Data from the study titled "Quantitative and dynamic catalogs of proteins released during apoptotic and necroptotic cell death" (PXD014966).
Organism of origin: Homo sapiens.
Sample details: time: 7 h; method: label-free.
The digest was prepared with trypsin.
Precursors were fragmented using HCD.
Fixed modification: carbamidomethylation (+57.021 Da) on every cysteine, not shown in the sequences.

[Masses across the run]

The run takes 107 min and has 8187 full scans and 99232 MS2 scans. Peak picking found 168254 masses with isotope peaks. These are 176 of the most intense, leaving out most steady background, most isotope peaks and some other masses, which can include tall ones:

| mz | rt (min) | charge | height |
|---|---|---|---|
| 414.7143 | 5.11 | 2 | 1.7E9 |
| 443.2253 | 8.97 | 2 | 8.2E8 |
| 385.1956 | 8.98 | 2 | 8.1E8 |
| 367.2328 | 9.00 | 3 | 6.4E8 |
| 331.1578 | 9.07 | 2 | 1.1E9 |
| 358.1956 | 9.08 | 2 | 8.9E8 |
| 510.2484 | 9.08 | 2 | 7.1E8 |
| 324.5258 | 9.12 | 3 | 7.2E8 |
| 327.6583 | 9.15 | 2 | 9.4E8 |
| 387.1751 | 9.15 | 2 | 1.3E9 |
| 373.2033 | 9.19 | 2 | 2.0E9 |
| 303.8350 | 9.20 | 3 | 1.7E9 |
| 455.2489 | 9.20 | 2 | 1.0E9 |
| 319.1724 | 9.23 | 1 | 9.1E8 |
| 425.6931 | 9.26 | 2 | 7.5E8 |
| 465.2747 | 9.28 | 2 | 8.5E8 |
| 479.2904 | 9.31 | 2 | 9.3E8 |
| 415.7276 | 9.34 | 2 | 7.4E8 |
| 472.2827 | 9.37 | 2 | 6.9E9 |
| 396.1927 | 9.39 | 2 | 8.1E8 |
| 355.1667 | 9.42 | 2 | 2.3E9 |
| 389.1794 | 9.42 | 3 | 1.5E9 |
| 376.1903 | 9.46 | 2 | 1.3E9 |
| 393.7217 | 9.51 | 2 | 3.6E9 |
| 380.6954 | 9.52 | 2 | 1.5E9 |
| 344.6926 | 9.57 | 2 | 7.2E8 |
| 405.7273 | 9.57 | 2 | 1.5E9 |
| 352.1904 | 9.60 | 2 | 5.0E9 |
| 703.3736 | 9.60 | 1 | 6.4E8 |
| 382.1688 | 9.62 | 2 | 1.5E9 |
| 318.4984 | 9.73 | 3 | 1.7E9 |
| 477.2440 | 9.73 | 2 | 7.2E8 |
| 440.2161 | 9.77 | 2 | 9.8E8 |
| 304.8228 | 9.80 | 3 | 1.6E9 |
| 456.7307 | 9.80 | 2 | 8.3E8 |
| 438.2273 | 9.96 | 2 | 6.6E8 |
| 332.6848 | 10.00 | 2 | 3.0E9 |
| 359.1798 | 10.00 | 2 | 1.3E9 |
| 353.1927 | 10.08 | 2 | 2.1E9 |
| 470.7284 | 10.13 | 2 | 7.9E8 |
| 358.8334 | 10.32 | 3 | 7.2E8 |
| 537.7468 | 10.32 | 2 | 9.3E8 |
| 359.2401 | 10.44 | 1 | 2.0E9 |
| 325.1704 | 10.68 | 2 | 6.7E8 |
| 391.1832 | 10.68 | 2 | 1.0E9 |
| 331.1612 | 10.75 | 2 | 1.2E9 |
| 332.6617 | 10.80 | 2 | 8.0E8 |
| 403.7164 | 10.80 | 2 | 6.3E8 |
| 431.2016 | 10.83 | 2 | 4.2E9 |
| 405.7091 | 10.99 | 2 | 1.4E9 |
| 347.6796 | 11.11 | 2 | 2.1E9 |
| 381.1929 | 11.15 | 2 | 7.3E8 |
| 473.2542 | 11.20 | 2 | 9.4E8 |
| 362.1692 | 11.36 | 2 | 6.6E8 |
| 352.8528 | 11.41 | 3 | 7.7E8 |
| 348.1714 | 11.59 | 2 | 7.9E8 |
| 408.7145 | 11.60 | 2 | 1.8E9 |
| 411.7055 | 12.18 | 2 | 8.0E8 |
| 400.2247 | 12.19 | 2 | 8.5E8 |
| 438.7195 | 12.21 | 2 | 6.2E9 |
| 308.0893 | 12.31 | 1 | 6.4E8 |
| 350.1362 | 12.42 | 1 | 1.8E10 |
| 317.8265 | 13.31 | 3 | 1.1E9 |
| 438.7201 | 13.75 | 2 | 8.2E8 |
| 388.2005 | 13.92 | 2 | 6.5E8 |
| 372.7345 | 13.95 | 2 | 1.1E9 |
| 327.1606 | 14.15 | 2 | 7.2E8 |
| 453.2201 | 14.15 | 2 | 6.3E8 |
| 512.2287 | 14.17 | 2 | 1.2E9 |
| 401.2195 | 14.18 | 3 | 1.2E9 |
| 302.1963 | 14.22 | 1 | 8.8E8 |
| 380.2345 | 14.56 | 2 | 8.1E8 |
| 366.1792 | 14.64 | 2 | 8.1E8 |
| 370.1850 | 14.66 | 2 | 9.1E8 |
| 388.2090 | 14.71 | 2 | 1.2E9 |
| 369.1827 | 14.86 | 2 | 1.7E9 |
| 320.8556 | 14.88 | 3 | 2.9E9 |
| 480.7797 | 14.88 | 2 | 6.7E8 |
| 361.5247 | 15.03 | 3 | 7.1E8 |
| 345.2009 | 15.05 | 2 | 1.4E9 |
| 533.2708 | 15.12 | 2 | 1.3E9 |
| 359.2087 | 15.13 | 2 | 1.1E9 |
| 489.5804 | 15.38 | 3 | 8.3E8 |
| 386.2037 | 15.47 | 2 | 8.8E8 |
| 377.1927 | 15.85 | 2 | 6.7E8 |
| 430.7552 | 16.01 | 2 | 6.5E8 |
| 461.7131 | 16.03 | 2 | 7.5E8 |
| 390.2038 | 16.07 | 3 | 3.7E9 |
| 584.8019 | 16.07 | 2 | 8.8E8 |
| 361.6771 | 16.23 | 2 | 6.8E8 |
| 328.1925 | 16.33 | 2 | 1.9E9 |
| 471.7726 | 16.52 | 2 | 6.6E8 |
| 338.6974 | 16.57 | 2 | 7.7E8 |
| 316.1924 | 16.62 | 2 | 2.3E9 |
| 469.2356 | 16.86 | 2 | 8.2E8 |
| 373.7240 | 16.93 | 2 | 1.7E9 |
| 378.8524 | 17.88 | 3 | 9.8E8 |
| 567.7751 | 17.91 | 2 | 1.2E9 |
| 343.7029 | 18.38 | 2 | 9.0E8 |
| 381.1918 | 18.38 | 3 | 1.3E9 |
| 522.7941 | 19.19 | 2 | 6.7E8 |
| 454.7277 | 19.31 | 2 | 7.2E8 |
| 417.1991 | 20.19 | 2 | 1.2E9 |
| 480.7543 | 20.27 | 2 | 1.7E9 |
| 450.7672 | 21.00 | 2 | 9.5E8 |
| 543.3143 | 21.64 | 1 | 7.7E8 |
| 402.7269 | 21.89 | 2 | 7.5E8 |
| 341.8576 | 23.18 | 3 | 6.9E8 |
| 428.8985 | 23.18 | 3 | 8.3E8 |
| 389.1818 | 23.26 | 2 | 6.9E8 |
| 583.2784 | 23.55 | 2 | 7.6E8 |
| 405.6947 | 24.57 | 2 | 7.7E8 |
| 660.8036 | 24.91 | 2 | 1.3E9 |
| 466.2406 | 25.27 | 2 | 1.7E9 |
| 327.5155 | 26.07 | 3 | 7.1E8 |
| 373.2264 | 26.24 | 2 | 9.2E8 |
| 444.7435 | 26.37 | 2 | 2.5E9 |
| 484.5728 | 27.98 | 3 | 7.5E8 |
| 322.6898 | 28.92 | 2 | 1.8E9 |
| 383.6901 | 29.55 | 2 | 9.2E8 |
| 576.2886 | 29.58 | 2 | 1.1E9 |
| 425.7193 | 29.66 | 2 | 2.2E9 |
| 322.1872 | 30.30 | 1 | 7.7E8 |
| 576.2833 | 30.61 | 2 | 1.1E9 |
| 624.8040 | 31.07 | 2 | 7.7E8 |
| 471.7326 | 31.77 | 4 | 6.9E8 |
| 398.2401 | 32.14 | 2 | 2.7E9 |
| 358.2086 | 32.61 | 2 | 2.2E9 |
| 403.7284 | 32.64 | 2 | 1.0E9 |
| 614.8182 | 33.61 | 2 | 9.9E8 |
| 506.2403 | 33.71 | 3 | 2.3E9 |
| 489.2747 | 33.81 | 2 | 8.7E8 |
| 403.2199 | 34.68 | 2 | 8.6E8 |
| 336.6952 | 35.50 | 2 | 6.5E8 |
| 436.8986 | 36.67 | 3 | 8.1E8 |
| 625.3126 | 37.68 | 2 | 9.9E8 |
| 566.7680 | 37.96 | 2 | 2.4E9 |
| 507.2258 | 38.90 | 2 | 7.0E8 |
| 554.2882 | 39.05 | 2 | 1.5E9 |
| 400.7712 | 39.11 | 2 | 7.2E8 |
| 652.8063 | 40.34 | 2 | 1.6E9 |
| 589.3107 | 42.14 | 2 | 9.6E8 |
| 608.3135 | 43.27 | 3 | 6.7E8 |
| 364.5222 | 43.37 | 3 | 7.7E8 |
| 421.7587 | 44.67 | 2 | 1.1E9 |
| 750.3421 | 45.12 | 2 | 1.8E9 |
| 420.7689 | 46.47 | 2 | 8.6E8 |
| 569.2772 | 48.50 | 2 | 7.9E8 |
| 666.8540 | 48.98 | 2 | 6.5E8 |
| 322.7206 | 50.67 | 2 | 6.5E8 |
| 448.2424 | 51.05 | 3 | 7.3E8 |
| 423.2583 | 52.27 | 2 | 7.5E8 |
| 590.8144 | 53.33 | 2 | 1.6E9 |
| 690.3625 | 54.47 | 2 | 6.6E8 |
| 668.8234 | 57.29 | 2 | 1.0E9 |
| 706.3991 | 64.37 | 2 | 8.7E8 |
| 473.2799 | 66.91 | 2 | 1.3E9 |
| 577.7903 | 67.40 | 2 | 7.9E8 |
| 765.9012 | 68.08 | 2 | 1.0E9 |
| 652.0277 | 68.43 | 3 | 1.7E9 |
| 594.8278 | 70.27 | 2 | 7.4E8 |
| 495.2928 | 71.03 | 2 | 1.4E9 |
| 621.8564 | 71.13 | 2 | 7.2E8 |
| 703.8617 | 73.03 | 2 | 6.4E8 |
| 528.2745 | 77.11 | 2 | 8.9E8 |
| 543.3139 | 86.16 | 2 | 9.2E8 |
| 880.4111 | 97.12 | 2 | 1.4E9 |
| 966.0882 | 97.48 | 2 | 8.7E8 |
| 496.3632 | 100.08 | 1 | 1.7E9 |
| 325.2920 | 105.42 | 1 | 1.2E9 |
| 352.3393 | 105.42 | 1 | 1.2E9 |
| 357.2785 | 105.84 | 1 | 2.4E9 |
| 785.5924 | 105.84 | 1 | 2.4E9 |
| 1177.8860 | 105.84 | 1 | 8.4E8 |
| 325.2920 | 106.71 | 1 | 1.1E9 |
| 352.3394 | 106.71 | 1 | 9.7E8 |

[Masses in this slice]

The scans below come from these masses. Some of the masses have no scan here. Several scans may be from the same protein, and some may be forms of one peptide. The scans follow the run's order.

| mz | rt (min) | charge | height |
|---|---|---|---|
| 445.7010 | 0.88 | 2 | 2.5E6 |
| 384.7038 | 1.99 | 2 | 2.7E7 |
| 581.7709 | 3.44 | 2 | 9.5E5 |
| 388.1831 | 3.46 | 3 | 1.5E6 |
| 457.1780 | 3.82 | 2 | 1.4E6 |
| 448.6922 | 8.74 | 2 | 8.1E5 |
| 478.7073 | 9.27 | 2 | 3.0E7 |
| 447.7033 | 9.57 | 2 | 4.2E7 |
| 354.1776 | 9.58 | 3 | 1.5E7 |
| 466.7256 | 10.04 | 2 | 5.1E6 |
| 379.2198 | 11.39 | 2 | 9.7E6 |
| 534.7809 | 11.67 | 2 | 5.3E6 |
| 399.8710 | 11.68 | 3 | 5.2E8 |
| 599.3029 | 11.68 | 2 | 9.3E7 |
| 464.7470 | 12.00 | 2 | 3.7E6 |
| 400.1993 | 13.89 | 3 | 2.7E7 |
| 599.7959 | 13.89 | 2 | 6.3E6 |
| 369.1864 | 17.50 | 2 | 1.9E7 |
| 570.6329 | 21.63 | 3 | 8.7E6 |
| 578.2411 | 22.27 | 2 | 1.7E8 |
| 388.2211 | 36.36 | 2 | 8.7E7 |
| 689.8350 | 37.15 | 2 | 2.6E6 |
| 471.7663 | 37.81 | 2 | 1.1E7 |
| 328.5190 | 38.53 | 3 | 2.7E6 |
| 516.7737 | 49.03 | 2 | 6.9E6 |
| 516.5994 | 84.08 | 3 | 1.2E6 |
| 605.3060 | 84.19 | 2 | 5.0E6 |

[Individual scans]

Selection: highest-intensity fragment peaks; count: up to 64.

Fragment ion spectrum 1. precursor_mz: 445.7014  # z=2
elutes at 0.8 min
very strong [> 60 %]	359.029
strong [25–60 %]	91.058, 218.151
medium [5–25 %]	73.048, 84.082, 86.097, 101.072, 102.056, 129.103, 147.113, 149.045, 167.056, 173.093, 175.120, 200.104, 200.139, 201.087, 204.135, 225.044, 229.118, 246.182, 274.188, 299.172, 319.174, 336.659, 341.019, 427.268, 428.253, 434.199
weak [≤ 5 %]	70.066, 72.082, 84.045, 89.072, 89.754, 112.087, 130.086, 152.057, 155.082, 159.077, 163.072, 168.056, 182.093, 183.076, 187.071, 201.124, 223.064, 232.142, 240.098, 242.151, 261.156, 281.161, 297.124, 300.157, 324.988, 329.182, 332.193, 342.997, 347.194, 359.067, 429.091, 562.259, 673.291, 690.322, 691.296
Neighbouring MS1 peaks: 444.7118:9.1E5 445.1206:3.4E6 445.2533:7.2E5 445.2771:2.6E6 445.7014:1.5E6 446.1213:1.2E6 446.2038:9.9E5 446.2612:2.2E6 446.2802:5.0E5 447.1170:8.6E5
Top hit: AEQQDSGR (0.90)
Assigned peaks: {"a2": 173.09, "y1": 175.12, "y6-H2O^2": 336.66, "b2": 201.09, "y4": 434.20, "imm Q": 101.07, "y3": 319.17, "imm E": 102.06, "imm E-H2O": 84.05, "y5": 562.26, "y6": 690.32, "y2": 232.14, "y6-NH3": 673.29, "imm R-NH3": 112.09, "b2-H2O": 183.08}

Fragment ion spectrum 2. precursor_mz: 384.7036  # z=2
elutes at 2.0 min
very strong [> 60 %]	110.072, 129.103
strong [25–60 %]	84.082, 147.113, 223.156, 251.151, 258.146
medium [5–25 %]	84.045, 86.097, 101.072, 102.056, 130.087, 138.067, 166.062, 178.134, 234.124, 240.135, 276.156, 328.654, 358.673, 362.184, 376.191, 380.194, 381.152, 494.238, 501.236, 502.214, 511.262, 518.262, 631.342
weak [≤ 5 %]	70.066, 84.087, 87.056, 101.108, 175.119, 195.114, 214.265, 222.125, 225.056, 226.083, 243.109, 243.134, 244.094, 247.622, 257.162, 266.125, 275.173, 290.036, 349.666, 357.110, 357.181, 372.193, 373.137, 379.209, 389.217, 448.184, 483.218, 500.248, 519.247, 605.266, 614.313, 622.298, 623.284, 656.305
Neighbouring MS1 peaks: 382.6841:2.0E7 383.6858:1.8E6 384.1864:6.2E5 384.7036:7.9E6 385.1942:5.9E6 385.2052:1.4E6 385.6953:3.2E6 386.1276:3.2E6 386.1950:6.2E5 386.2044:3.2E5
Top hit: HLQGGEK (0.98)
Assigned peaks: {"imm H": 110.07, "y1-H2O": 129.10, "b2": 251.15, "a2": 223.16, "imm K-NH3": 84.08, "y2-H2O": 258.15, "y1": 147.11, "y1-NH3": 130.09, "imm L/I": 86.10, "imm E-H2O": 84.05, "y2": 276.16, "imm Q": 101.07, "parent-NH3^2": 376.19, "y6": 631.34, "b3-NH3": 362.18, "y5": 518.26, "imm E": 102.06, "y5-NH3": 501.24, "internal GGE-H2O": 226.08, "y5-H2O": 500.25, "b3": 379.21, "b6": 622.30, "y6-NH3": 614.31, "internal QGG": 243.11, "imm K": 101.11, "internal GGE": 244.09, "b6-NH3": 605.27, "y4-H2O": 372.19}

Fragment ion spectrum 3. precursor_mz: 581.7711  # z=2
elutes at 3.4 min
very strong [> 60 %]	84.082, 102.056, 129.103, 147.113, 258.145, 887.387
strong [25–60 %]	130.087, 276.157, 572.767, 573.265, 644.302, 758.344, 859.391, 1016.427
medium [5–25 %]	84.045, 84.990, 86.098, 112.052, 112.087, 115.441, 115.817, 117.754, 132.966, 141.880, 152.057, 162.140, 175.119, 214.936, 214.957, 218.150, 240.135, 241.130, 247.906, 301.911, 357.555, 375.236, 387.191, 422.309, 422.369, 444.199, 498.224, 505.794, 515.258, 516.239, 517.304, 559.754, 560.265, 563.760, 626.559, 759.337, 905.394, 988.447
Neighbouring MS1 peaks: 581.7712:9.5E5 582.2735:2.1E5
Top hit: TREQENEEK (0.99)
Assigned peaks: {"y1": 147.11, "b7": 887.39, "y1-H2O": 129.10, "imm K-NH3": 84.08, "y2-H2O": 258.15, "imm E": 102.06, "y1-NH3": 130.09, "b8": 1016.43, "y2": 276.16, "b5": 644.30, "b6": 758.34, "parent-NH3^2": 573.27, "a7": 859.39, "parent-H2O^2": 572.77, "imm E-H2O": 84.05, "b4": 515.26, "y3-H2O": 387.19, "b2-NH3": 241.13, "imm R-NH3": 112.09, "y7": 905.39, "b7^2": 444.20}

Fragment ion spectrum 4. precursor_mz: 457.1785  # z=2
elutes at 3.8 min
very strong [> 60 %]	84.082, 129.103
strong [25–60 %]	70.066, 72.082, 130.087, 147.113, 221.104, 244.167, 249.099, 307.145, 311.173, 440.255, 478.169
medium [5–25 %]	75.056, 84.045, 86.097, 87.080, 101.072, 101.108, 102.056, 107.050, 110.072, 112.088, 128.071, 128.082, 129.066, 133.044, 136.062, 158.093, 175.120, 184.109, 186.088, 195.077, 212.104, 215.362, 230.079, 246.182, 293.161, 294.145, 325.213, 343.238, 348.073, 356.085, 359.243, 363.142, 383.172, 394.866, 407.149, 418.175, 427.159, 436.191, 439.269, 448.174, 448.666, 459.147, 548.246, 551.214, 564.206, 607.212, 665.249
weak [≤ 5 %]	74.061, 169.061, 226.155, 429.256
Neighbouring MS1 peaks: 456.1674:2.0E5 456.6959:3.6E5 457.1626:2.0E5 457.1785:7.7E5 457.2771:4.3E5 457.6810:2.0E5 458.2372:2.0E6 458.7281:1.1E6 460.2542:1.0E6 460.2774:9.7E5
Top hit: (pyro)-QHNDECK (0.99)
Assigned peaks: {"imm K-NH3": 84.08, "y1-H2O": 129.10, "b2": 249.10, "a2": 221.10, "y1": 147.11, "y2": 307.15, "b4": 478.17, "y1-NH3": 130.09, "imm H": 110.07, "a1": 84.05, "imm E": 102.06, "b3": 363.14, "imm C(cam)": 133.04, "parent-NH3^2": 448.67, "y3-H2O": 418.18, "b5": 607.21, "imm Q": 101.07, "y4": 551.21, "imm K": 101.11, "y3": 436.19, "parent-H2O^2": 448.17}

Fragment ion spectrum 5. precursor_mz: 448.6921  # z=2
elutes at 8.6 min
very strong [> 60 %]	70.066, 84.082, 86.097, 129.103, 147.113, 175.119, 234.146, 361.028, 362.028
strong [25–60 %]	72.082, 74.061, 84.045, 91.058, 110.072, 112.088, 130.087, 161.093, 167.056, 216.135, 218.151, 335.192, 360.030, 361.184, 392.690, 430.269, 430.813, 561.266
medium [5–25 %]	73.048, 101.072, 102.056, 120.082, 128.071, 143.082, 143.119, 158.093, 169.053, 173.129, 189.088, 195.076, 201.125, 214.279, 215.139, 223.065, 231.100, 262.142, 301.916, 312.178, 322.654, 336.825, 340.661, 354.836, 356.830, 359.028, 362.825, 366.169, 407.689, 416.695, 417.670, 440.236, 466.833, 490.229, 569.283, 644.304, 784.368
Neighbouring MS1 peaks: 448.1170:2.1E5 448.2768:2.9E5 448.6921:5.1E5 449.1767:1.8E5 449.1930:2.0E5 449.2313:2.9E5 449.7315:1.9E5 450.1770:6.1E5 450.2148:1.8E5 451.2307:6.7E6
Top hit: TSM(ox)AEGER (0.99)
Assigned peaks: {"y1": 175.12, "y5": 561.27, "a1": 74.06, "a2": 161.09, "imm R-NH3": 112.09, "imm E-H2O": 84.05, "y3": 361.18, "b2": 189.09, "y4": 490.23, "y1-NH3": 158.09, "imm E": 102.06, "y6-CH4SO": 644.30, "parent-CH4SO^2": 416.70}

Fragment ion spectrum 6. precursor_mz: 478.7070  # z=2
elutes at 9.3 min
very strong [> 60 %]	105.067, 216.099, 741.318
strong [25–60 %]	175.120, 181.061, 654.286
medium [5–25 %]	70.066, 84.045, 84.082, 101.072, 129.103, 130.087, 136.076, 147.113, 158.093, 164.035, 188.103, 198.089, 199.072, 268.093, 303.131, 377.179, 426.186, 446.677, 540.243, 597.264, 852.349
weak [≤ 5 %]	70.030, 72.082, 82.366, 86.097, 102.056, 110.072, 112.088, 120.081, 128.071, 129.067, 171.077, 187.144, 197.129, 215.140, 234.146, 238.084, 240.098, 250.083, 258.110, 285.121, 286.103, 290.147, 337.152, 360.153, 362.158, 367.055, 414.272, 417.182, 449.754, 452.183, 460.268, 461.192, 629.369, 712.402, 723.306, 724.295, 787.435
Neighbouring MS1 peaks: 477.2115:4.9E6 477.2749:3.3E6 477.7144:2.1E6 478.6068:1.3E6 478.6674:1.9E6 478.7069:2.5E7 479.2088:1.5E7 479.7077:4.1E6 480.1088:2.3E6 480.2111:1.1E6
Top hit: SQSGGYSDR (0.99)
Assigned peaks: {"y7": 741.32, "b2": 216.10, "y1": 175.12, "y6": 654.29, "b2-NH3": 199.07, "y3": 377.18, "y5": 597.26, "imm Y": 136.08, "y8-NH3": 852.35, "y8-H2O^2": 426.19, "imm Q": 101.07, "imm Q-NH3": 84.05, "b3": 303.13, "y4": 540.24, "a2": 188.10, "b2-H2O": 198.09, "y1-NH3": 158.09, "b4": 360.15, "imm R-NH3": 112.09, "y7-H2O": 723.31, "y7-NH3": 724.30, "b3-NH3": 286.10, "b3-H2O": 285.12, "y2": 290.15, "y7-H2O^2": 362.16}

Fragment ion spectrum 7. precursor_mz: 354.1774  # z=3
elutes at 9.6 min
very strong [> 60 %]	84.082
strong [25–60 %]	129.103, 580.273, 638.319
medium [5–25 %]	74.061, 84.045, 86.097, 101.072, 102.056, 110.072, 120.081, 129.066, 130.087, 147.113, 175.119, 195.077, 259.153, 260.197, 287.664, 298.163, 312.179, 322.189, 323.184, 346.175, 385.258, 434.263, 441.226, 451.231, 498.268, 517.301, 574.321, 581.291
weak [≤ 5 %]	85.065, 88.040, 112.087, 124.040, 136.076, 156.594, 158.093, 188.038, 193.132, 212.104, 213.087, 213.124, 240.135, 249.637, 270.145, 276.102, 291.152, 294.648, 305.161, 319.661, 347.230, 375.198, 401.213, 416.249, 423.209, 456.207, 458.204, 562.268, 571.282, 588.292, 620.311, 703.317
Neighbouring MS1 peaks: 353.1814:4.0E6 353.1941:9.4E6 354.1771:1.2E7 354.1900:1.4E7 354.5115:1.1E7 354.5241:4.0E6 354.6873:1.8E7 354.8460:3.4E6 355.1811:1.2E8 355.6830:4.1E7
Top hit: KQTDFEHR (0.99)
Assigned peaks: {"imm K-NH3": 84.08, "imm F": 120.08, "y1": 175.12, "imm Q": 101.07, "y2": 312.18, "imm H": 110.07, "imm E": 102.06, "imm E-H2O": 84.05, "y3": 441.23, "imm T": 74.06, "b2-NH3": 240.14, "imm R-NH3": 112.09, "y1-NH3": 158.09, "y4": 588.29, "y3-H2O": 423.21, "y7-NH3^2": 458.20, "y2^2": 156.59, "imm D": 88.04, "y5": 703.32, "b4-NH3": 456.21, "y4^2": 294.65, "b5": 620.31}

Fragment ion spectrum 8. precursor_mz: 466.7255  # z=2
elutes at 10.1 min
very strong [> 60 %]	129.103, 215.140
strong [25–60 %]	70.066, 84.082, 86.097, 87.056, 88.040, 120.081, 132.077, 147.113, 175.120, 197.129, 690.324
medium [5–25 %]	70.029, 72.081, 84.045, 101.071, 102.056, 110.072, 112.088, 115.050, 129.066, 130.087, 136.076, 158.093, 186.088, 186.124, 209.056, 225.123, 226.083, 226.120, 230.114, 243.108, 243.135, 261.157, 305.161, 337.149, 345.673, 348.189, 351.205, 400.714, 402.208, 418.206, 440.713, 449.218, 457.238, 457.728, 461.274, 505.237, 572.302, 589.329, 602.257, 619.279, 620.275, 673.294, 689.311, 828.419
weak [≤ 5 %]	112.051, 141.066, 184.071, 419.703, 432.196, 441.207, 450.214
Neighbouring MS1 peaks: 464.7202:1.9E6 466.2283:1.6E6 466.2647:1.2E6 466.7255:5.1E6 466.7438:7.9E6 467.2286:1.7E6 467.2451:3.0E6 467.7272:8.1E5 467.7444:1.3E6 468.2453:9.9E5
Top hit: EIANSNER (0.99)
Assigned peaks: {"a2": 215.14, "y6": 690.32, "imm L/I": 86.10, "y1": 175.12, "imm N": 87.06, "y4": 505.24, "y5": 619.28, "a1": 102.06, "imm R-NH3": 112.09, "imm E-H2O": 84.05, "b2": 243.14, "y5-NH3": 602.26, "y7^2": 402.21, "y1-NH3": 158.09, "parent-H2O^2": 457.73, "y3": 418.21, "b2-H2O": 225.12, "y6-NH3": 673.29, "y6-NH3^2": 337.15}

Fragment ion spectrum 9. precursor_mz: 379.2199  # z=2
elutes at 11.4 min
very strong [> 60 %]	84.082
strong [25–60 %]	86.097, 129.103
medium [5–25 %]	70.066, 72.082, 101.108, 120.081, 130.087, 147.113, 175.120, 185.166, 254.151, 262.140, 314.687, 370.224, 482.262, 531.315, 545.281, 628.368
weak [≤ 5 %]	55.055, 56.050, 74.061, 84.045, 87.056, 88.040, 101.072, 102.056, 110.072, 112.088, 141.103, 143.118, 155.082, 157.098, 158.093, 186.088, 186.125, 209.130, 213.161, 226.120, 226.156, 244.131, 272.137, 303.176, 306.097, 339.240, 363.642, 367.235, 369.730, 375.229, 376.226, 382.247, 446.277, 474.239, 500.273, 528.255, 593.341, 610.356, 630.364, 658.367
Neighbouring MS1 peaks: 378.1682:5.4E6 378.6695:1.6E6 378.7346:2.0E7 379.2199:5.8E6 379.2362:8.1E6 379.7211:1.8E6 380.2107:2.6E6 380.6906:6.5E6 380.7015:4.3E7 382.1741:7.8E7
Top hit: VIAANNR (0.95)
Assigned peaks: {"imm L/I": 86.10, "y5": 545.28, "a2": 185.17, "imm V": 72.08, "y1": 175.12, "b2": 213.16, "y4": 474.24, "y6": 658.37, "imm R-NH3": 112.09, "y1-NH3": 158.09, "imm N": 87.06, "y5-NH3": 528.26, "y2-NH3": 272.14}
Apparently also in the isolation window: KPGVIDK, 2+, precursor 378.73. Ions: y1 147.11, b2 226.16, y2 262.14, b4 382.25, y5 531.32, b6 610.36, y6 628.37

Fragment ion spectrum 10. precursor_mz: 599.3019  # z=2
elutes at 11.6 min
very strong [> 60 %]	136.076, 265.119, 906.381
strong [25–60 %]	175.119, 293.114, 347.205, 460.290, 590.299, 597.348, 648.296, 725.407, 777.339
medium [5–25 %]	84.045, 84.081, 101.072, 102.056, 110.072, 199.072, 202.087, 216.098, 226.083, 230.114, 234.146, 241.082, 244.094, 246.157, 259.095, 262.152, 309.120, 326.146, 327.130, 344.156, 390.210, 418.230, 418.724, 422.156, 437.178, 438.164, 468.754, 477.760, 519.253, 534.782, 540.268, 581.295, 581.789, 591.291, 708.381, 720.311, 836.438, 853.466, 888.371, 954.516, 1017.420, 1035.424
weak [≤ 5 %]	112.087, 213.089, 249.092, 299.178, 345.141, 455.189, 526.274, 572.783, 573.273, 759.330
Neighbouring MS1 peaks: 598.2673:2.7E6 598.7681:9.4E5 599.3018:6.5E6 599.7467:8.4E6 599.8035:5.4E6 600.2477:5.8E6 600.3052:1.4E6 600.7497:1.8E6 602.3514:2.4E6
Top hit: ENTQQHITAR (0.99)
Assigned peaks: {"y5": 597.35, "y3": 347.21, "y6": 725.41, "parent-H2O^2": 590.30, "y4": 460.29, "y1": 175.12, "b2-H2O": 226.08, "a1": 102.06, "y7": 853.47, "y8^2": 477.76, "b3-H2O": 327.13, "imm E-H2O": 84.05, "y2": 246.16, "b2": 244.09, "y8": 954.52, "y7-NH3^2": 418.72, "internal TQ": 230.11, "imm Q": 101.07, "y9^2": 534.78, "imm H": 110.07, "internal NTQ-H2O": 326.15, "y7-H2O^2": 418.23, "y6-NH3": 708.38, "y8-H2O^2": 468.75, "b6-H2O": 720.31, "internal NTQ": 344.16, "y7-NH3": 836.44, "a2": 216.10, "b3": 345.14, "y5^2": 299.18, "b4-H2O": 455.19, "imm R-NH3": 112.09, "y9-NH3^2": 526.27}
Apparently also in the isolation window: YEEEEEQSR, 2+, precursor 599.75. Ions: y2 262.15, b2 293.11, y3 390.21, b3 422.16, y4 519.25, y5 648.30, y6 777.34, y7 906.38, y8 1035.42

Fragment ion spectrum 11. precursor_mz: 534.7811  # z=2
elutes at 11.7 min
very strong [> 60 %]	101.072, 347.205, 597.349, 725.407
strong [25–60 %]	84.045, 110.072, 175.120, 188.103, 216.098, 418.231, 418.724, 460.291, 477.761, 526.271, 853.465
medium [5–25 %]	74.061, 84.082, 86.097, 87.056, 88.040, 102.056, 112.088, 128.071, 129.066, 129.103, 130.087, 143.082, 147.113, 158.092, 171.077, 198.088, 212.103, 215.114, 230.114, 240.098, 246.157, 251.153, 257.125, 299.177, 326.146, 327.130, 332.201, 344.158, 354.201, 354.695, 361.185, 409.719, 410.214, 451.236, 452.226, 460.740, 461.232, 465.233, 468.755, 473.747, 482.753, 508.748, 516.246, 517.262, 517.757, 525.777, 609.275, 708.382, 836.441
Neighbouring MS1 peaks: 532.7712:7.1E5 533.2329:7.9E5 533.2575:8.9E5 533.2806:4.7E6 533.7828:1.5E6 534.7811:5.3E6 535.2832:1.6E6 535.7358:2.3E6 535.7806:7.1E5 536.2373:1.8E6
Against scan 10, the neutral mass is about 129.04 Da lighter. The two peak together, so the shorter may have broken off the longer in the ion source. Shared peaks include that scan's y2, y3, y4, y5, y5^2, y6, y7 and y8^2. Shifted by that mass: scan 10's b3 to 216.10 (b2 here).
Top hit: NTQQHITAR (0.99)
Assigned peaks: {"y5": 597.35, "y3": 347.21, "y6": 725.41, "imm Q": 101.07, "y4": 460.29, "y1": 175.12, "y7-NH3^2": 418.72, "parent-NH3^2": 526.27, "a2": 188.10, "y7": 853.47, "y8^2": 477.76, "y7-H2O^2": 418.23, "b2": 216.10, "imm Q-NH3": 84.05, "imm H": 110.07, "parent-H2O^2": 525.78, "y2": 246.16, "y5^2": 299.18, "b2-H2O": 198.09, "a1": 87.06, "imm T": 74.06, "imm R-NH3": 112.09, "imm L/I": 86.10, "y8-H2O^2": 468.76, "b3": 344.16, "y6-NH3^2": 354.70, "b3-H2O": 326.15, "y6-NH3": 708.38, "b5": 609.28, "internal TQ": 230.11, "internal QQ": 257.13, "y7-NH3": 836.44, "y6-H2O^2": 354.20, "b3-NH3": 327.13, "y1-NH3": 158.09, "internal HI": 251.15, "internal TQ-H2O": 212.10}

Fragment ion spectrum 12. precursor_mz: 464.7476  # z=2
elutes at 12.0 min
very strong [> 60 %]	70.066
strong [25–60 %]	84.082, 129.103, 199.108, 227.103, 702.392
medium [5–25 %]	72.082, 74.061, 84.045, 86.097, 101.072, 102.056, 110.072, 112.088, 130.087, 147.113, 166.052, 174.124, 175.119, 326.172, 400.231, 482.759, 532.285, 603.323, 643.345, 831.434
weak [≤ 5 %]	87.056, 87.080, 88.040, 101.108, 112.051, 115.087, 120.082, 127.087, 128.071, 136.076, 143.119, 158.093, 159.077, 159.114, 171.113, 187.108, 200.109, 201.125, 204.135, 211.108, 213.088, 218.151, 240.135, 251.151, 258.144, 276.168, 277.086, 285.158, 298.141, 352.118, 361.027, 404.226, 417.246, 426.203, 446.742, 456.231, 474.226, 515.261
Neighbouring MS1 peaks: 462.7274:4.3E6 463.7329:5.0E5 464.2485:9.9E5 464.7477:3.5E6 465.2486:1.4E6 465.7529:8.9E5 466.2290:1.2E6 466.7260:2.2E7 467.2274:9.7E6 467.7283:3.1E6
Top hit: PEVAQQTR (0.99)
Assigned peaks: {"imm P": 70.07, "b2": 227.10, "a2": 199.11, "y6": 702.39, "y5": 603.32, "y1": 175.12, "y7": 831.43, "imm V": 72.08, "imm E-H2O": 84.05, "b3": 326.17, "imm E": 102.06, "y4": 532.29, "imm R-NH3": 112.09, "imm Q": 101.07, "imm T": 74.06, "y3": 404.23, "internal VA-CO": 143.12, "y1-NH3": 158.09, "y2": 276.17, "internal VA": 171.11, "parent-NH3^2": 456.23, "y4-NH3": 515.26}

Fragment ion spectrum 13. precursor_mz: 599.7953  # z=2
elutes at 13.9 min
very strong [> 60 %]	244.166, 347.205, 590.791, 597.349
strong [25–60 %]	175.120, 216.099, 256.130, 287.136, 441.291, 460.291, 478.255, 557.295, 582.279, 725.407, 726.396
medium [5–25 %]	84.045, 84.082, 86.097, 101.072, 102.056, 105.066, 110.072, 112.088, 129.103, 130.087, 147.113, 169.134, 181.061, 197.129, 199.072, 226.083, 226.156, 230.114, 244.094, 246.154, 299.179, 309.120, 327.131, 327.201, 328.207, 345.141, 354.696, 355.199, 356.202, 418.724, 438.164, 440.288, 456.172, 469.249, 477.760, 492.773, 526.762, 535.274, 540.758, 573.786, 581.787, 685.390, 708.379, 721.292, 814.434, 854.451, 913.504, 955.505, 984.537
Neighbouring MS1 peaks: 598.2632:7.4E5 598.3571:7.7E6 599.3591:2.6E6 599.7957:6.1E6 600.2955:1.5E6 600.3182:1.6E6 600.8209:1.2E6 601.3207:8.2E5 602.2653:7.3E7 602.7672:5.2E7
Relative to scan 10, this peptide measures about 0.99 Da heavier. Recurring here: that scan's b3, y1, y2, y3, y4, y5, y5^2 and y6. Shifted by that mass, divided by the ion's charge: scan 10's y7 to 854.45, y8 to 955.51, y8^2 to 478.26, y9^2 to 535.27.
Top hit: ENTQ(deam)QHITAR (0.95)
Assigned peaks: {"y5": 597.35, "y3": 347.21, "parent-H2O^2": 590.79, "y4": 460.29, "a2": 216.10, "y1": 175.12, "y8^2": 478.26, "y6": 725.41, "y7": 854.45, "y9^2": 535.27, "imm H": 110.07, "b3-H2O": 327.13, "b2-H2O": 226.08, "b2": 244.09, "a1": 102.06, "imm E-H2O": 84.05, "y8": 955.51, "y2": 246.15, "y7-H2O^2": 418.72, "b6-H2O": 721.29, "y5^2": 299.18, "imm Q": 101.07, "y8-H2O^2": 469.25, "y6-NH3": 708.38, "b4-H2O": 456.17, "b3": 345.14, "imm R-NH3": 112.09, "y6-NH3^2": 354.70, "y9-NH3^2": 526.76, "imm L/I": 86.10}

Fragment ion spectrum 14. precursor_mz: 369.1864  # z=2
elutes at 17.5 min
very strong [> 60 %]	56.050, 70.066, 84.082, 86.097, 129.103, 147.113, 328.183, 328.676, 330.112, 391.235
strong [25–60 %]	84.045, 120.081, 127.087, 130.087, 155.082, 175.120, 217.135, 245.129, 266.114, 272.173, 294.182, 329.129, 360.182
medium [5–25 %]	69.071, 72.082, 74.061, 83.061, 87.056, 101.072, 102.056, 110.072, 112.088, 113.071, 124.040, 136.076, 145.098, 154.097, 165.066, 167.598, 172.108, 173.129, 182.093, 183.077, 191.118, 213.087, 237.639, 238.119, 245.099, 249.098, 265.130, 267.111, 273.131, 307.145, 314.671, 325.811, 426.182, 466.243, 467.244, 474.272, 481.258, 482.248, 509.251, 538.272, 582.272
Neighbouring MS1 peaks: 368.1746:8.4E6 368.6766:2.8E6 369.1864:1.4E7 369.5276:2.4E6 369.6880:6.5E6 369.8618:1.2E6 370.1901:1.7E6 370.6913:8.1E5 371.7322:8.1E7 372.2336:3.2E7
Top hit: not identified

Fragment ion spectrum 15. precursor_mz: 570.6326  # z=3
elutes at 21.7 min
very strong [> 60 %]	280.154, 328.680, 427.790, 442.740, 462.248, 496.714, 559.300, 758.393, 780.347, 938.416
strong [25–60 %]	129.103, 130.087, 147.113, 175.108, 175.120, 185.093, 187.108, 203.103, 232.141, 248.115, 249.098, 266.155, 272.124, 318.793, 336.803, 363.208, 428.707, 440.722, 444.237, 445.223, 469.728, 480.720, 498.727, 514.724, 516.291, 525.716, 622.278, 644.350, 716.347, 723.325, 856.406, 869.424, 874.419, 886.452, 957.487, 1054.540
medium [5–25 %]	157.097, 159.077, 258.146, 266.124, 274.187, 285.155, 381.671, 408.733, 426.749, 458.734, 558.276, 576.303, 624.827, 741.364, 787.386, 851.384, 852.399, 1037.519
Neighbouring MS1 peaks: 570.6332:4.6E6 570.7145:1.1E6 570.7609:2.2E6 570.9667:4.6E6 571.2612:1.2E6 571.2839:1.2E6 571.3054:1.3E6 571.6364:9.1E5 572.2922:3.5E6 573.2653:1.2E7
Top hit: QHPVPPPAQNQNQVR (0.99)
Assigned peaks: {"b5^2": 280.15, "b5": 559.30, "y6": 758.39, "b6^2": 328.68, "b4": 462.25, "y7": 886.45, "y4": 516.29, "y1": 175.12, "b2-NH3": 249.10, "b4-NH3": 445.22, "b4-H2O": 444.24, "y5": 644.35, "y9": 1054.54, "y7-NH3": 869.42, "b2-H2O": 248.12, "y8": 957.49, "y10^2": 576.30, "b2": 266.12, "y11^2": 624.83, "y9-NH3": 1037.52, "y2": 274.19, "y6-NH3": 741.36}

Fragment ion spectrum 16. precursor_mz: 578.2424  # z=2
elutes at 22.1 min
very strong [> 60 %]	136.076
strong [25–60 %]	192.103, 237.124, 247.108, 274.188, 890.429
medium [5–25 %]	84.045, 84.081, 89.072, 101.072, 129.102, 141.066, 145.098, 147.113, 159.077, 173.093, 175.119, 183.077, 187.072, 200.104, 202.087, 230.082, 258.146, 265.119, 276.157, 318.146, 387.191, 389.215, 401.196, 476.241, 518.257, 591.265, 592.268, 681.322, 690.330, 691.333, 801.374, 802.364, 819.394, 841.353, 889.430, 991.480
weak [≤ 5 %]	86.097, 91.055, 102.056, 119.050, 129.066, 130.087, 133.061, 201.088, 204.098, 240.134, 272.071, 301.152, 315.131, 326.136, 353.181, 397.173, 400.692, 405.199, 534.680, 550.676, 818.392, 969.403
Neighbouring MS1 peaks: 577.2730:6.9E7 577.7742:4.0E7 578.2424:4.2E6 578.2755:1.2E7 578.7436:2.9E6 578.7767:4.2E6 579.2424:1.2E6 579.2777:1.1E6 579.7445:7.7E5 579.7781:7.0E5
Top hit: ADQCYEDVR (0.99)
Assigned peaks: {"imm Y": 136.08, "y2": 274.19, "imm Q": 101.07, "y5": 681.32, "y6": 841.35, "y4": 518.26, "b2": 187.07, "imm E-H2O": 84.05, "a2": 159.08, "y1": 175.12, "y3": 389.22, "b3": 315.13, "y7": 969.40, "imm E": 102.06}
Apparently also in the isolation window: YTAQVDAEEK, 2+, precursor 577.27. Ions: y1 147.11, b2 265.12, y2 276.16, y3 405.20, y5 591.27, y6 690.33, y7 818.39, y8 889.43

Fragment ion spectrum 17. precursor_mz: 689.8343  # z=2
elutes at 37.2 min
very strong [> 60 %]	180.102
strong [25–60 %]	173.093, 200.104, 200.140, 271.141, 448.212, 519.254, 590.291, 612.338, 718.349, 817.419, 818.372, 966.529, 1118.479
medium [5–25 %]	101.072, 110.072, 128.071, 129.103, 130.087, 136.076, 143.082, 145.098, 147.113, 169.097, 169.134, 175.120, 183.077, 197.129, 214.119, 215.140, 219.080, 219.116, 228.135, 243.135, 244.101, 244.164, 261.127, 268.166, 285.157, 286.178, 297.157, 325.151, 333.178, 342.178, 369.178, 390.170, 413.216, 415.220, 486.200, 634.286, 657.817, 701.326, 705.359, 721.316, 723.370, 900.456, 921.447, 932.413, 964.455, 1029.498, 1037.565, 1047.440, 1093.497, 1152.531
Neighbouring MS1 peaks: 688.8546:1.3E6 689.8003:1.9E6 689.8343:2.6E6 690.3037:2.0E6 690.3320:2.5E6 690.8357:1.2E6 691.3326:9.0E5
Top hit: TALEM(ox)VQAAGTDR (0.99)
Assigned peaks: {"y7": 718.35, "b2": 173.09, "y6": 590.29, "y8": 817.42, "internal AAG": 200.10, "y4": 448.21, "internal QAA": 271.14, "y5": 519.25, "y1": 175.12, "a2": 145.10, "y9": 964.46, "y9-CH4SO": 900.46, "y10-CH4SO": 1029.50, "y10": 1093.50, "b3": 286.18, "y7-NH3": 701.33, "internal LEM(ox)": 390.17, "imm Q": 101.07, "b4": 415.22, "b3-H2O": 268.17}
Apparently also in the isolation window: IM(ox)ADNPSWDGEK, 2+, precursor 689.80. Ions: y1 147.11, b2 261.13, y3 333.18, y5 634.29, y6 721.32, y7 818.37, y8 932.41, y9 1047.44, y10 1118.48

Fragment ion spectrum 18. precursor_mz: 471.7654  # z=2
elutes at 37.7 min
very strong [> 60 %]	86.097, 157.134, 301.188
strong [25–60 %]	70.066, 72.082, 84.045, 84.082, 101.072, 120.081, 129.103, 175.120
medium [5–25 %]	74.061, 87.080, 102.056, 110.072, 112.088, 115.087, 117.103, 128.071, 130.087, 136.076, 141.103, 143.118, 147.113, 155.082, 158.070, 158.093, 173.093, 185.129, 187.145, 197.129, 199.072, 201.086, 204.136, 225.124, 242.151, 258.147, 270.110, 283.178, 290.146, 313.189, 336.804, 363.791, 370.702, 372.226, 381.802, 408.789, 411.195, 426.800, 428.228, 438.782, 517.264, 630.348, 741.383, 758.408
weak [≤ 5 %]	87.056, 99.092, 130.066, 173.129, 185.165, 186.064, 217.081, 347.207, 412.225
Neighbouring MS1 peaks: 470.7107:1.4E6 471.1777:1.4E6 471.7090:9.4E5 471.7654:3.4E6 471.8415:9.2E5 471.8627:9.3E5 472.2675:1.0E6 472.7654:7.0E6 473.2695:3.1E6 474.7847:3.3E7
Top hit: ALQLSEPGK (0.99)
Assigned peaks: {"imm L/I": 86.10, "y3": 301.19, "a2": 157.13, "imm P": 70.07, "imm K-NH3": 84.08, "imm Q": 101.07, "y1-H2O": 129.10, "imm E-H2O": 84.05, "y1": 147.11, "y7-H2O^2": 370.70, "b2": 185.13, "imm E": 102.06, "y1-NH3": 130.09, "y6": 630.35, "y5": 517.26, "internal LQ": 242.15, "b3": 313.19, "y2": 204.14, "y7-NH3": 741.38, "y7": 758.41, "y3-H2O": 283.18, "internal PG": 155.08, "internal SE-H2O": 199.07, "y4-H2O": 412.23, "internal SE": 217.08}

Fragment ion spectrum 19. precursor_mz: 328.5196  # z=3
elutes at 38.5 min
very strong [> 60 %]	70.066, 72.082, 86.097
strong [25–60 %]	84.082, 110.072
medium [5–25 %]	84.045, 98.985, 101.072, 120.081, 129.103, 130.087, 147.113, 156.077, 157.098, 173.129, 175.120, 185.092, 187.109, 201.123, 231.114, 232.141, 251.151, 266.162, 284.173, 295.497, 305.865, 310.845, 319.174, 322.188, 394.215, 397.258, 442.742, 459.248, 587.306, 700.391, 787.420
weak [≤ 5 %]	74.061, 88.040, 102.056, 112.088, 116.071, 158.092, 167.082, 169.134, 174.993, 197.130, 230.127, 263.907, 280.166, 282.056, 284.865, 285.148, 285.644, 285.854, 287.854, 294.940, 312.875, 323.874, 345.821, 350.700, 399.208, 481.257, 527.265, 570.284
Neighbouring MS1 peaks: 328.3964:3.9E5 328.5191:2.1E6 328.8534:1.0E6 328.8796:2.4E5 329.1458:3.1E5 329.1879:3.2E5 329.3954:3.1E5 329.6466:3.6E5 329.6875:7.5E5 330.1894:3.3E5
Top hit: VPSLQHFR (0.99)
Assigned peaks: {"imm V": 72.08, "imm P": 70.07, "imm L/I": 86.10, "imm H": 110.07, "imm F": 120.08, "y1": 175.12, "internal SL-CO": 173.13, "y6^2": 394.22, "y7^3": 295.50, "y3": 459.25, "imm Q-NH3": 84.05, "y4": 587.31, "y6": 787.42, "internal PS": 185.09, "y2": 322.19, "internal PS-CO": 157.10, "y7^2": 442.74, "y5": 700.39, "imm Q": 101.07, "internal SL": 201.12, "y5^2": 350.70, "y1-NH3": 158.09, "y4-NH3^2": 285.64, "internal PS-H2O": 167.08, "imm R-NH3": 112.09, "y3^2": 230.13, "y4-NH3": 570.28, "a2": 169.13, "b2": 197.13}

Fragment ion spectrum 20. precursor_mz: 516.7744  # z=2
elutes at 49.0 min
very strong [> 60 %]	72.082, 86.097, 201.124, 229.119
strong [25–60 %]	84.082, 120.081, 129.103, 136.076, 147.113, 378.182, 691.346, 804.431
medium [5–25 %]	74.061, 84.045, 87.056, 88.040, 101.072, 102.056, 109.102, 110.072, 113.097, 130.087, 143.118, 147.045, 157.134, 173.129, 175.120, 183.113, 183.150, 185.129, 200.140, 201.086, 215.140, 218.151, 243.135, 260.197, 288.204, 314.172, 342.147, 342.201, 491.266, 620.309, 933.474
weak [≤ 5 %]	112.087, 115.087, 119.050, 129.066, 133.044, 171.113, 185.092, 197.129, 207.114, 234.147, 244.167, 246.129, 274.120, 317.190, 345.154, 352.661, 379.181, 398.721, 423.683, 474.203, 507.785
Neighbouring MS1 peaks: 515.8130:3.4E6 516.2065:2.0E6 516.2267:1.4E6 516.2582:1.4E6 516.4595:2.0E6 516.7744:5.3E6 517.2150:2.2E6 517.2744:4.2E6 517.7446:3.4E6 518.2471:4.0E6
Top hit: VELAEICAK (0.99)
Assigned peaks: {"imm L/I": 86.10, "imm V": 72.08, "a2": 201.12, "b2": 229.12, "imm K-NH3": 84.08, "y7": 804.43, "y6": 691.35, "y3": 378.18, "y1-H2O": 129.10, "y1": 147.11, "y4": 491.27, "imm E": 102.06, "y5": 620.31, "y1-NH3": 130.09, "internal ELA": 314.17, "imm E-H2O": 84.05, "internal LA-CO": 157.13, "internal LA": 185.13, "y2": 218.15, "internal EL-CO": 215.14, "internal EL": 243.14, "b3": 342.20, "internal AE": 201.09, "y2-H2O": 200.14, "y8": 933.47, "imm C(cam)": 133.04, "internal AEIC": 474.20, "internal IC": 274.12, "internal IC-CO": 246.13}

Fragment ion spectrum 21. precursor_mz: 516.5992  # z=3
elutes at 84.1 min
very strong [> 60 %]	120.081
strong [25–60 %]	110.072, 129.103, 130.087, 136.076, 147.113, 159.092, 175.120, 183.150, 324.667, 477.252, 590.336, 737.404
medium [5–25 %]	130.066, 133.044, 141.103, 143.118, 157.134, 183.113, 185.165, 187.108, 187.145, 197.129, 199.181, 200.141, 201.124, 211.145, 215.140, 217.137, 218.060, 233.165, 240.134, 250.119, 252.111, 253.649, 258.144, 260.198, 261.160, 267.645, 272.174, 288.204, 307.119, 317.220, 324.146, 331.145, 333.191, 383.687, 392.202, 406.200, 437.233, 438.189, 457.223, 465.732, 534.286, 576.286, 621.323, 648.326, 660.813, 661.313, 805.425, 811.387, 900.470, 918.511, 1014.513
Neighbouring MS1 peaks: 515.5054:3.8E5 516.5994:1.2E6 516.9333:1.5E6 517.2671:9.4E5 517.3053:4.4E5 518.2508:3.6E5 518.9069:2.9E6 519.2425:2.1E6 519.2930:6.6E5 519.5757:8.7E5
Top hit: PLWHNYFLCGLK (0.99)
Assigned peaks: {"imm F": 120.08, "y1-H2O": 129.10, "imm Y": 136.08, "y1": 147.11, "a2": 183.15, "imm H": 110.07, "y1-NH3": 130.09, "b5^2": 324.67, "y4": 477.25, "y5": 590.34, "y6": 737.40, "imm W": 159.09, "y8": 1014.51, "internal WH": 324.15, "y3": 317.22, "internal LCG": 331.15, "y7": 900.47, "y9^2": 576.29, "b2": 211.15, "b4": 534.29, "y2": 260.20, "internal FL-CO": 233.17, "internal HN": 252.11, "internal CG": 218.06, "b4^2": 267.65, "internal FL": 261.16, "b5": 648.33, "b6^2": 406.20, "y10-NH3^2+i": 661.31, "imm C(cam)": 133.04, "y10-NH3^2": 660.81, "internal LWH": 437.23, "internal WHN": 438.19, "b6": 811.39}

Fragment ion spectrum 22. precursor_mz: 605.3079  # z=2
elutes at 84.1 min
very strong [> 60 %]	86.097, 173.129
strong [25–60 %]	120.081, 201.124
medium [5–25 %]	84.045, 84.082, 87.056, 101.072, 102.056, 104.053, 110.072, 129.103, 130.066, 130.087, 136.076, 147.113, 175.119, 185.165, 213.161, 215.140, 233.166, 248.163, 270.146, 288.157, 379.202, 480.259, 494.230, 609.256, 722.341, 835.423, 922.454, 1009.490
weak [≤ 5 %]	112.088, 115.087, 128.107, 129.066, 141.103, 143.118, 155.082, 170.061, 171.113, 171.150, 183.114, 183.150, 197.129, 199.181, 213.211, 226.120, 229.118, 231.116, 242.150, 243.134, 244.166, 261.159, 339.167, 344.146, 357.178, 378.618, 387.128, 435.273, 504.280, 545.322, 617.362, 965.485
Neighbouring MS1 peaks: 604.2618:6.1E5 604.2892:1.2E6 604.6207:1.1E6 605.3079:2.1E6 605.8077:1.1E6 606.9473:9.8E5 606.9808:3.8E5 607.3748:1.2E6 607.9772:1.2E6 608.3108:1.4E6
Top hit: SLSSLLDDMTK (0.99)
Assigned peaks: {"imm L/I": 86.10, "a2": 173.13, "b2": 201.12, "y9": 1009.49, "imm K-NH3": 84.08, "y6": 722.34, "y1-H2O": 129.10, "y1": 147.11, "y5": 609.26, "y1-NH3": 130.09, "y2": 248.16, "b3-H2O": 270.15, "b3": 288.16, "y4": 494.23, "y7": 835.42, "y8": 922.45, "y3": 379.20, "imm M": 104.05, "b4-H2O": 357.18, "internal LD": 229.12, "internal LDD": 344.15, "b2-H2O": 183.11}

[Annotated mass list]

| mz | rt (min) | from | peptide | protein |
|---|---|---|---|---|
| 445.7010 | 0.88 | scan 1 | AEQQDSGR | CCAR2 |
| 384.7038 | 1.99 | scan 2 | HLQGGEK | CCAR2 |
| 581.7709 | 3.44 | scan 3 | TREQENEEK | PPP1R12A |
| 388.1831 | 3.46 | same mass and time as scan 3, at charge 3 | TREQENEEK | PPP1R12A |
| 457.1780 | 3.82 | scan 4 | (pyro)-QHNDECK | FEN1 |
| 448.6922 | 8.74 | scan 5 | TSM(ox)AEGER | POLR1D |
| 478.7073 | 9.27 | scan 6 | SQSGGYSDR | CIRBP |
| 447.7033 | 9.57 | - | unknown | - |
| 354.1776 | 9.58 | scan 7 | KQTDFEHR | PFKP |
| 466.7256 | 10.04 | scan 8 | EIANSNER | TFAP4 |
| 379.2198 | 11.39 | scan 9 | VIAANNR | IMPA1 |
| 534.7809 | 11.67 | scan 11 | NTQQHITAR | CTSG |
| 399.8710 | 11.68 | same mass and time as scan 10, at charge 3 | ENTQQHITAR | CTSG |
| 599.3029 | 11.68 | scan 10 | ENTQQHITAR | CTSG |
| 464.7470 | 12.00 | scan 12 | PEVAQQTR | COPA |
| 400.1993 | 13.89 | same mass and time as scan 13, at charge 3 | ENTQ(deam)QHITAR | CTSG |
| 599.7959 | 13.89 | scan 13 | ENTQ(deam)QHITAR | CTSG |
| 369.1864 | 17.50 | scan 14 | unknown | - |
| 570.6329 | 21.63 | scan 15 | QHPVPPPAQNQNQVR | ZYX |
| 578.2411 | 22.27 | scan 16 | ADQCYEDVR | CORO1A |
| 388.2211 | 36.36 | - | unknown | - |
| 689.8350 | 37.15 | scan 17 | TALEM(ox)VQAAGTDR | POLR1D |
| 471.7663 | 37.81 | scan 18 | ALQLSEPGK | TMEM126A |
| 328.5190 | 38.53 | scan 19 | VPSLQHFR | TFAP4 |
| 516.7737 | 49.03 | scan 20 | VELAEICAK | GALK2 |
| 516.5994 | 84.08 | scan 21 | PLWHNYFLCGLK | GALK2 |
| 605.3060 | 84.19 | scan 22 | SLSSLLDDMTK | ZYX |

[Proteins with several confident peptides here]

- Scans 1 and 2: 2 peptides of Cell cycle and apoptosis regulator protein 2 (CCAR2, Q8N163). These scans cover residues 48-54 and 819-826 of its 923 residues.
- Scans 5 and 17: 2 peptides of DNA-directed RNA polymerases I and III subunit RPAC2 (POLR1D, P0DPB6). These scans cover residues 16-23 and 25-37 of its 133 residues.
- Scans 8 and 19: 2 peptides of Transcription factor AP-4 (TFAP4, Q01664). These scans cover residues 11-18 and 51-58 of its 338 residues.
- Scans 10, 11 and 13: 2 peptides of Cathepsin G (CTSG, P08311). These scans cover residues 83-92 of its 255 residues.
- Scans 15 and 22: 2 peptides of Zyxin (ZYX, Q15942). These scans cover residues 150-160 and 329-343 of its 572 residues.
- Scans 20 and 21: 2 peptides of N-acetylgalactosamine kinase (GALK2, Q01415). These scans cover residues 105-116 and 169-177 of its 458 residues.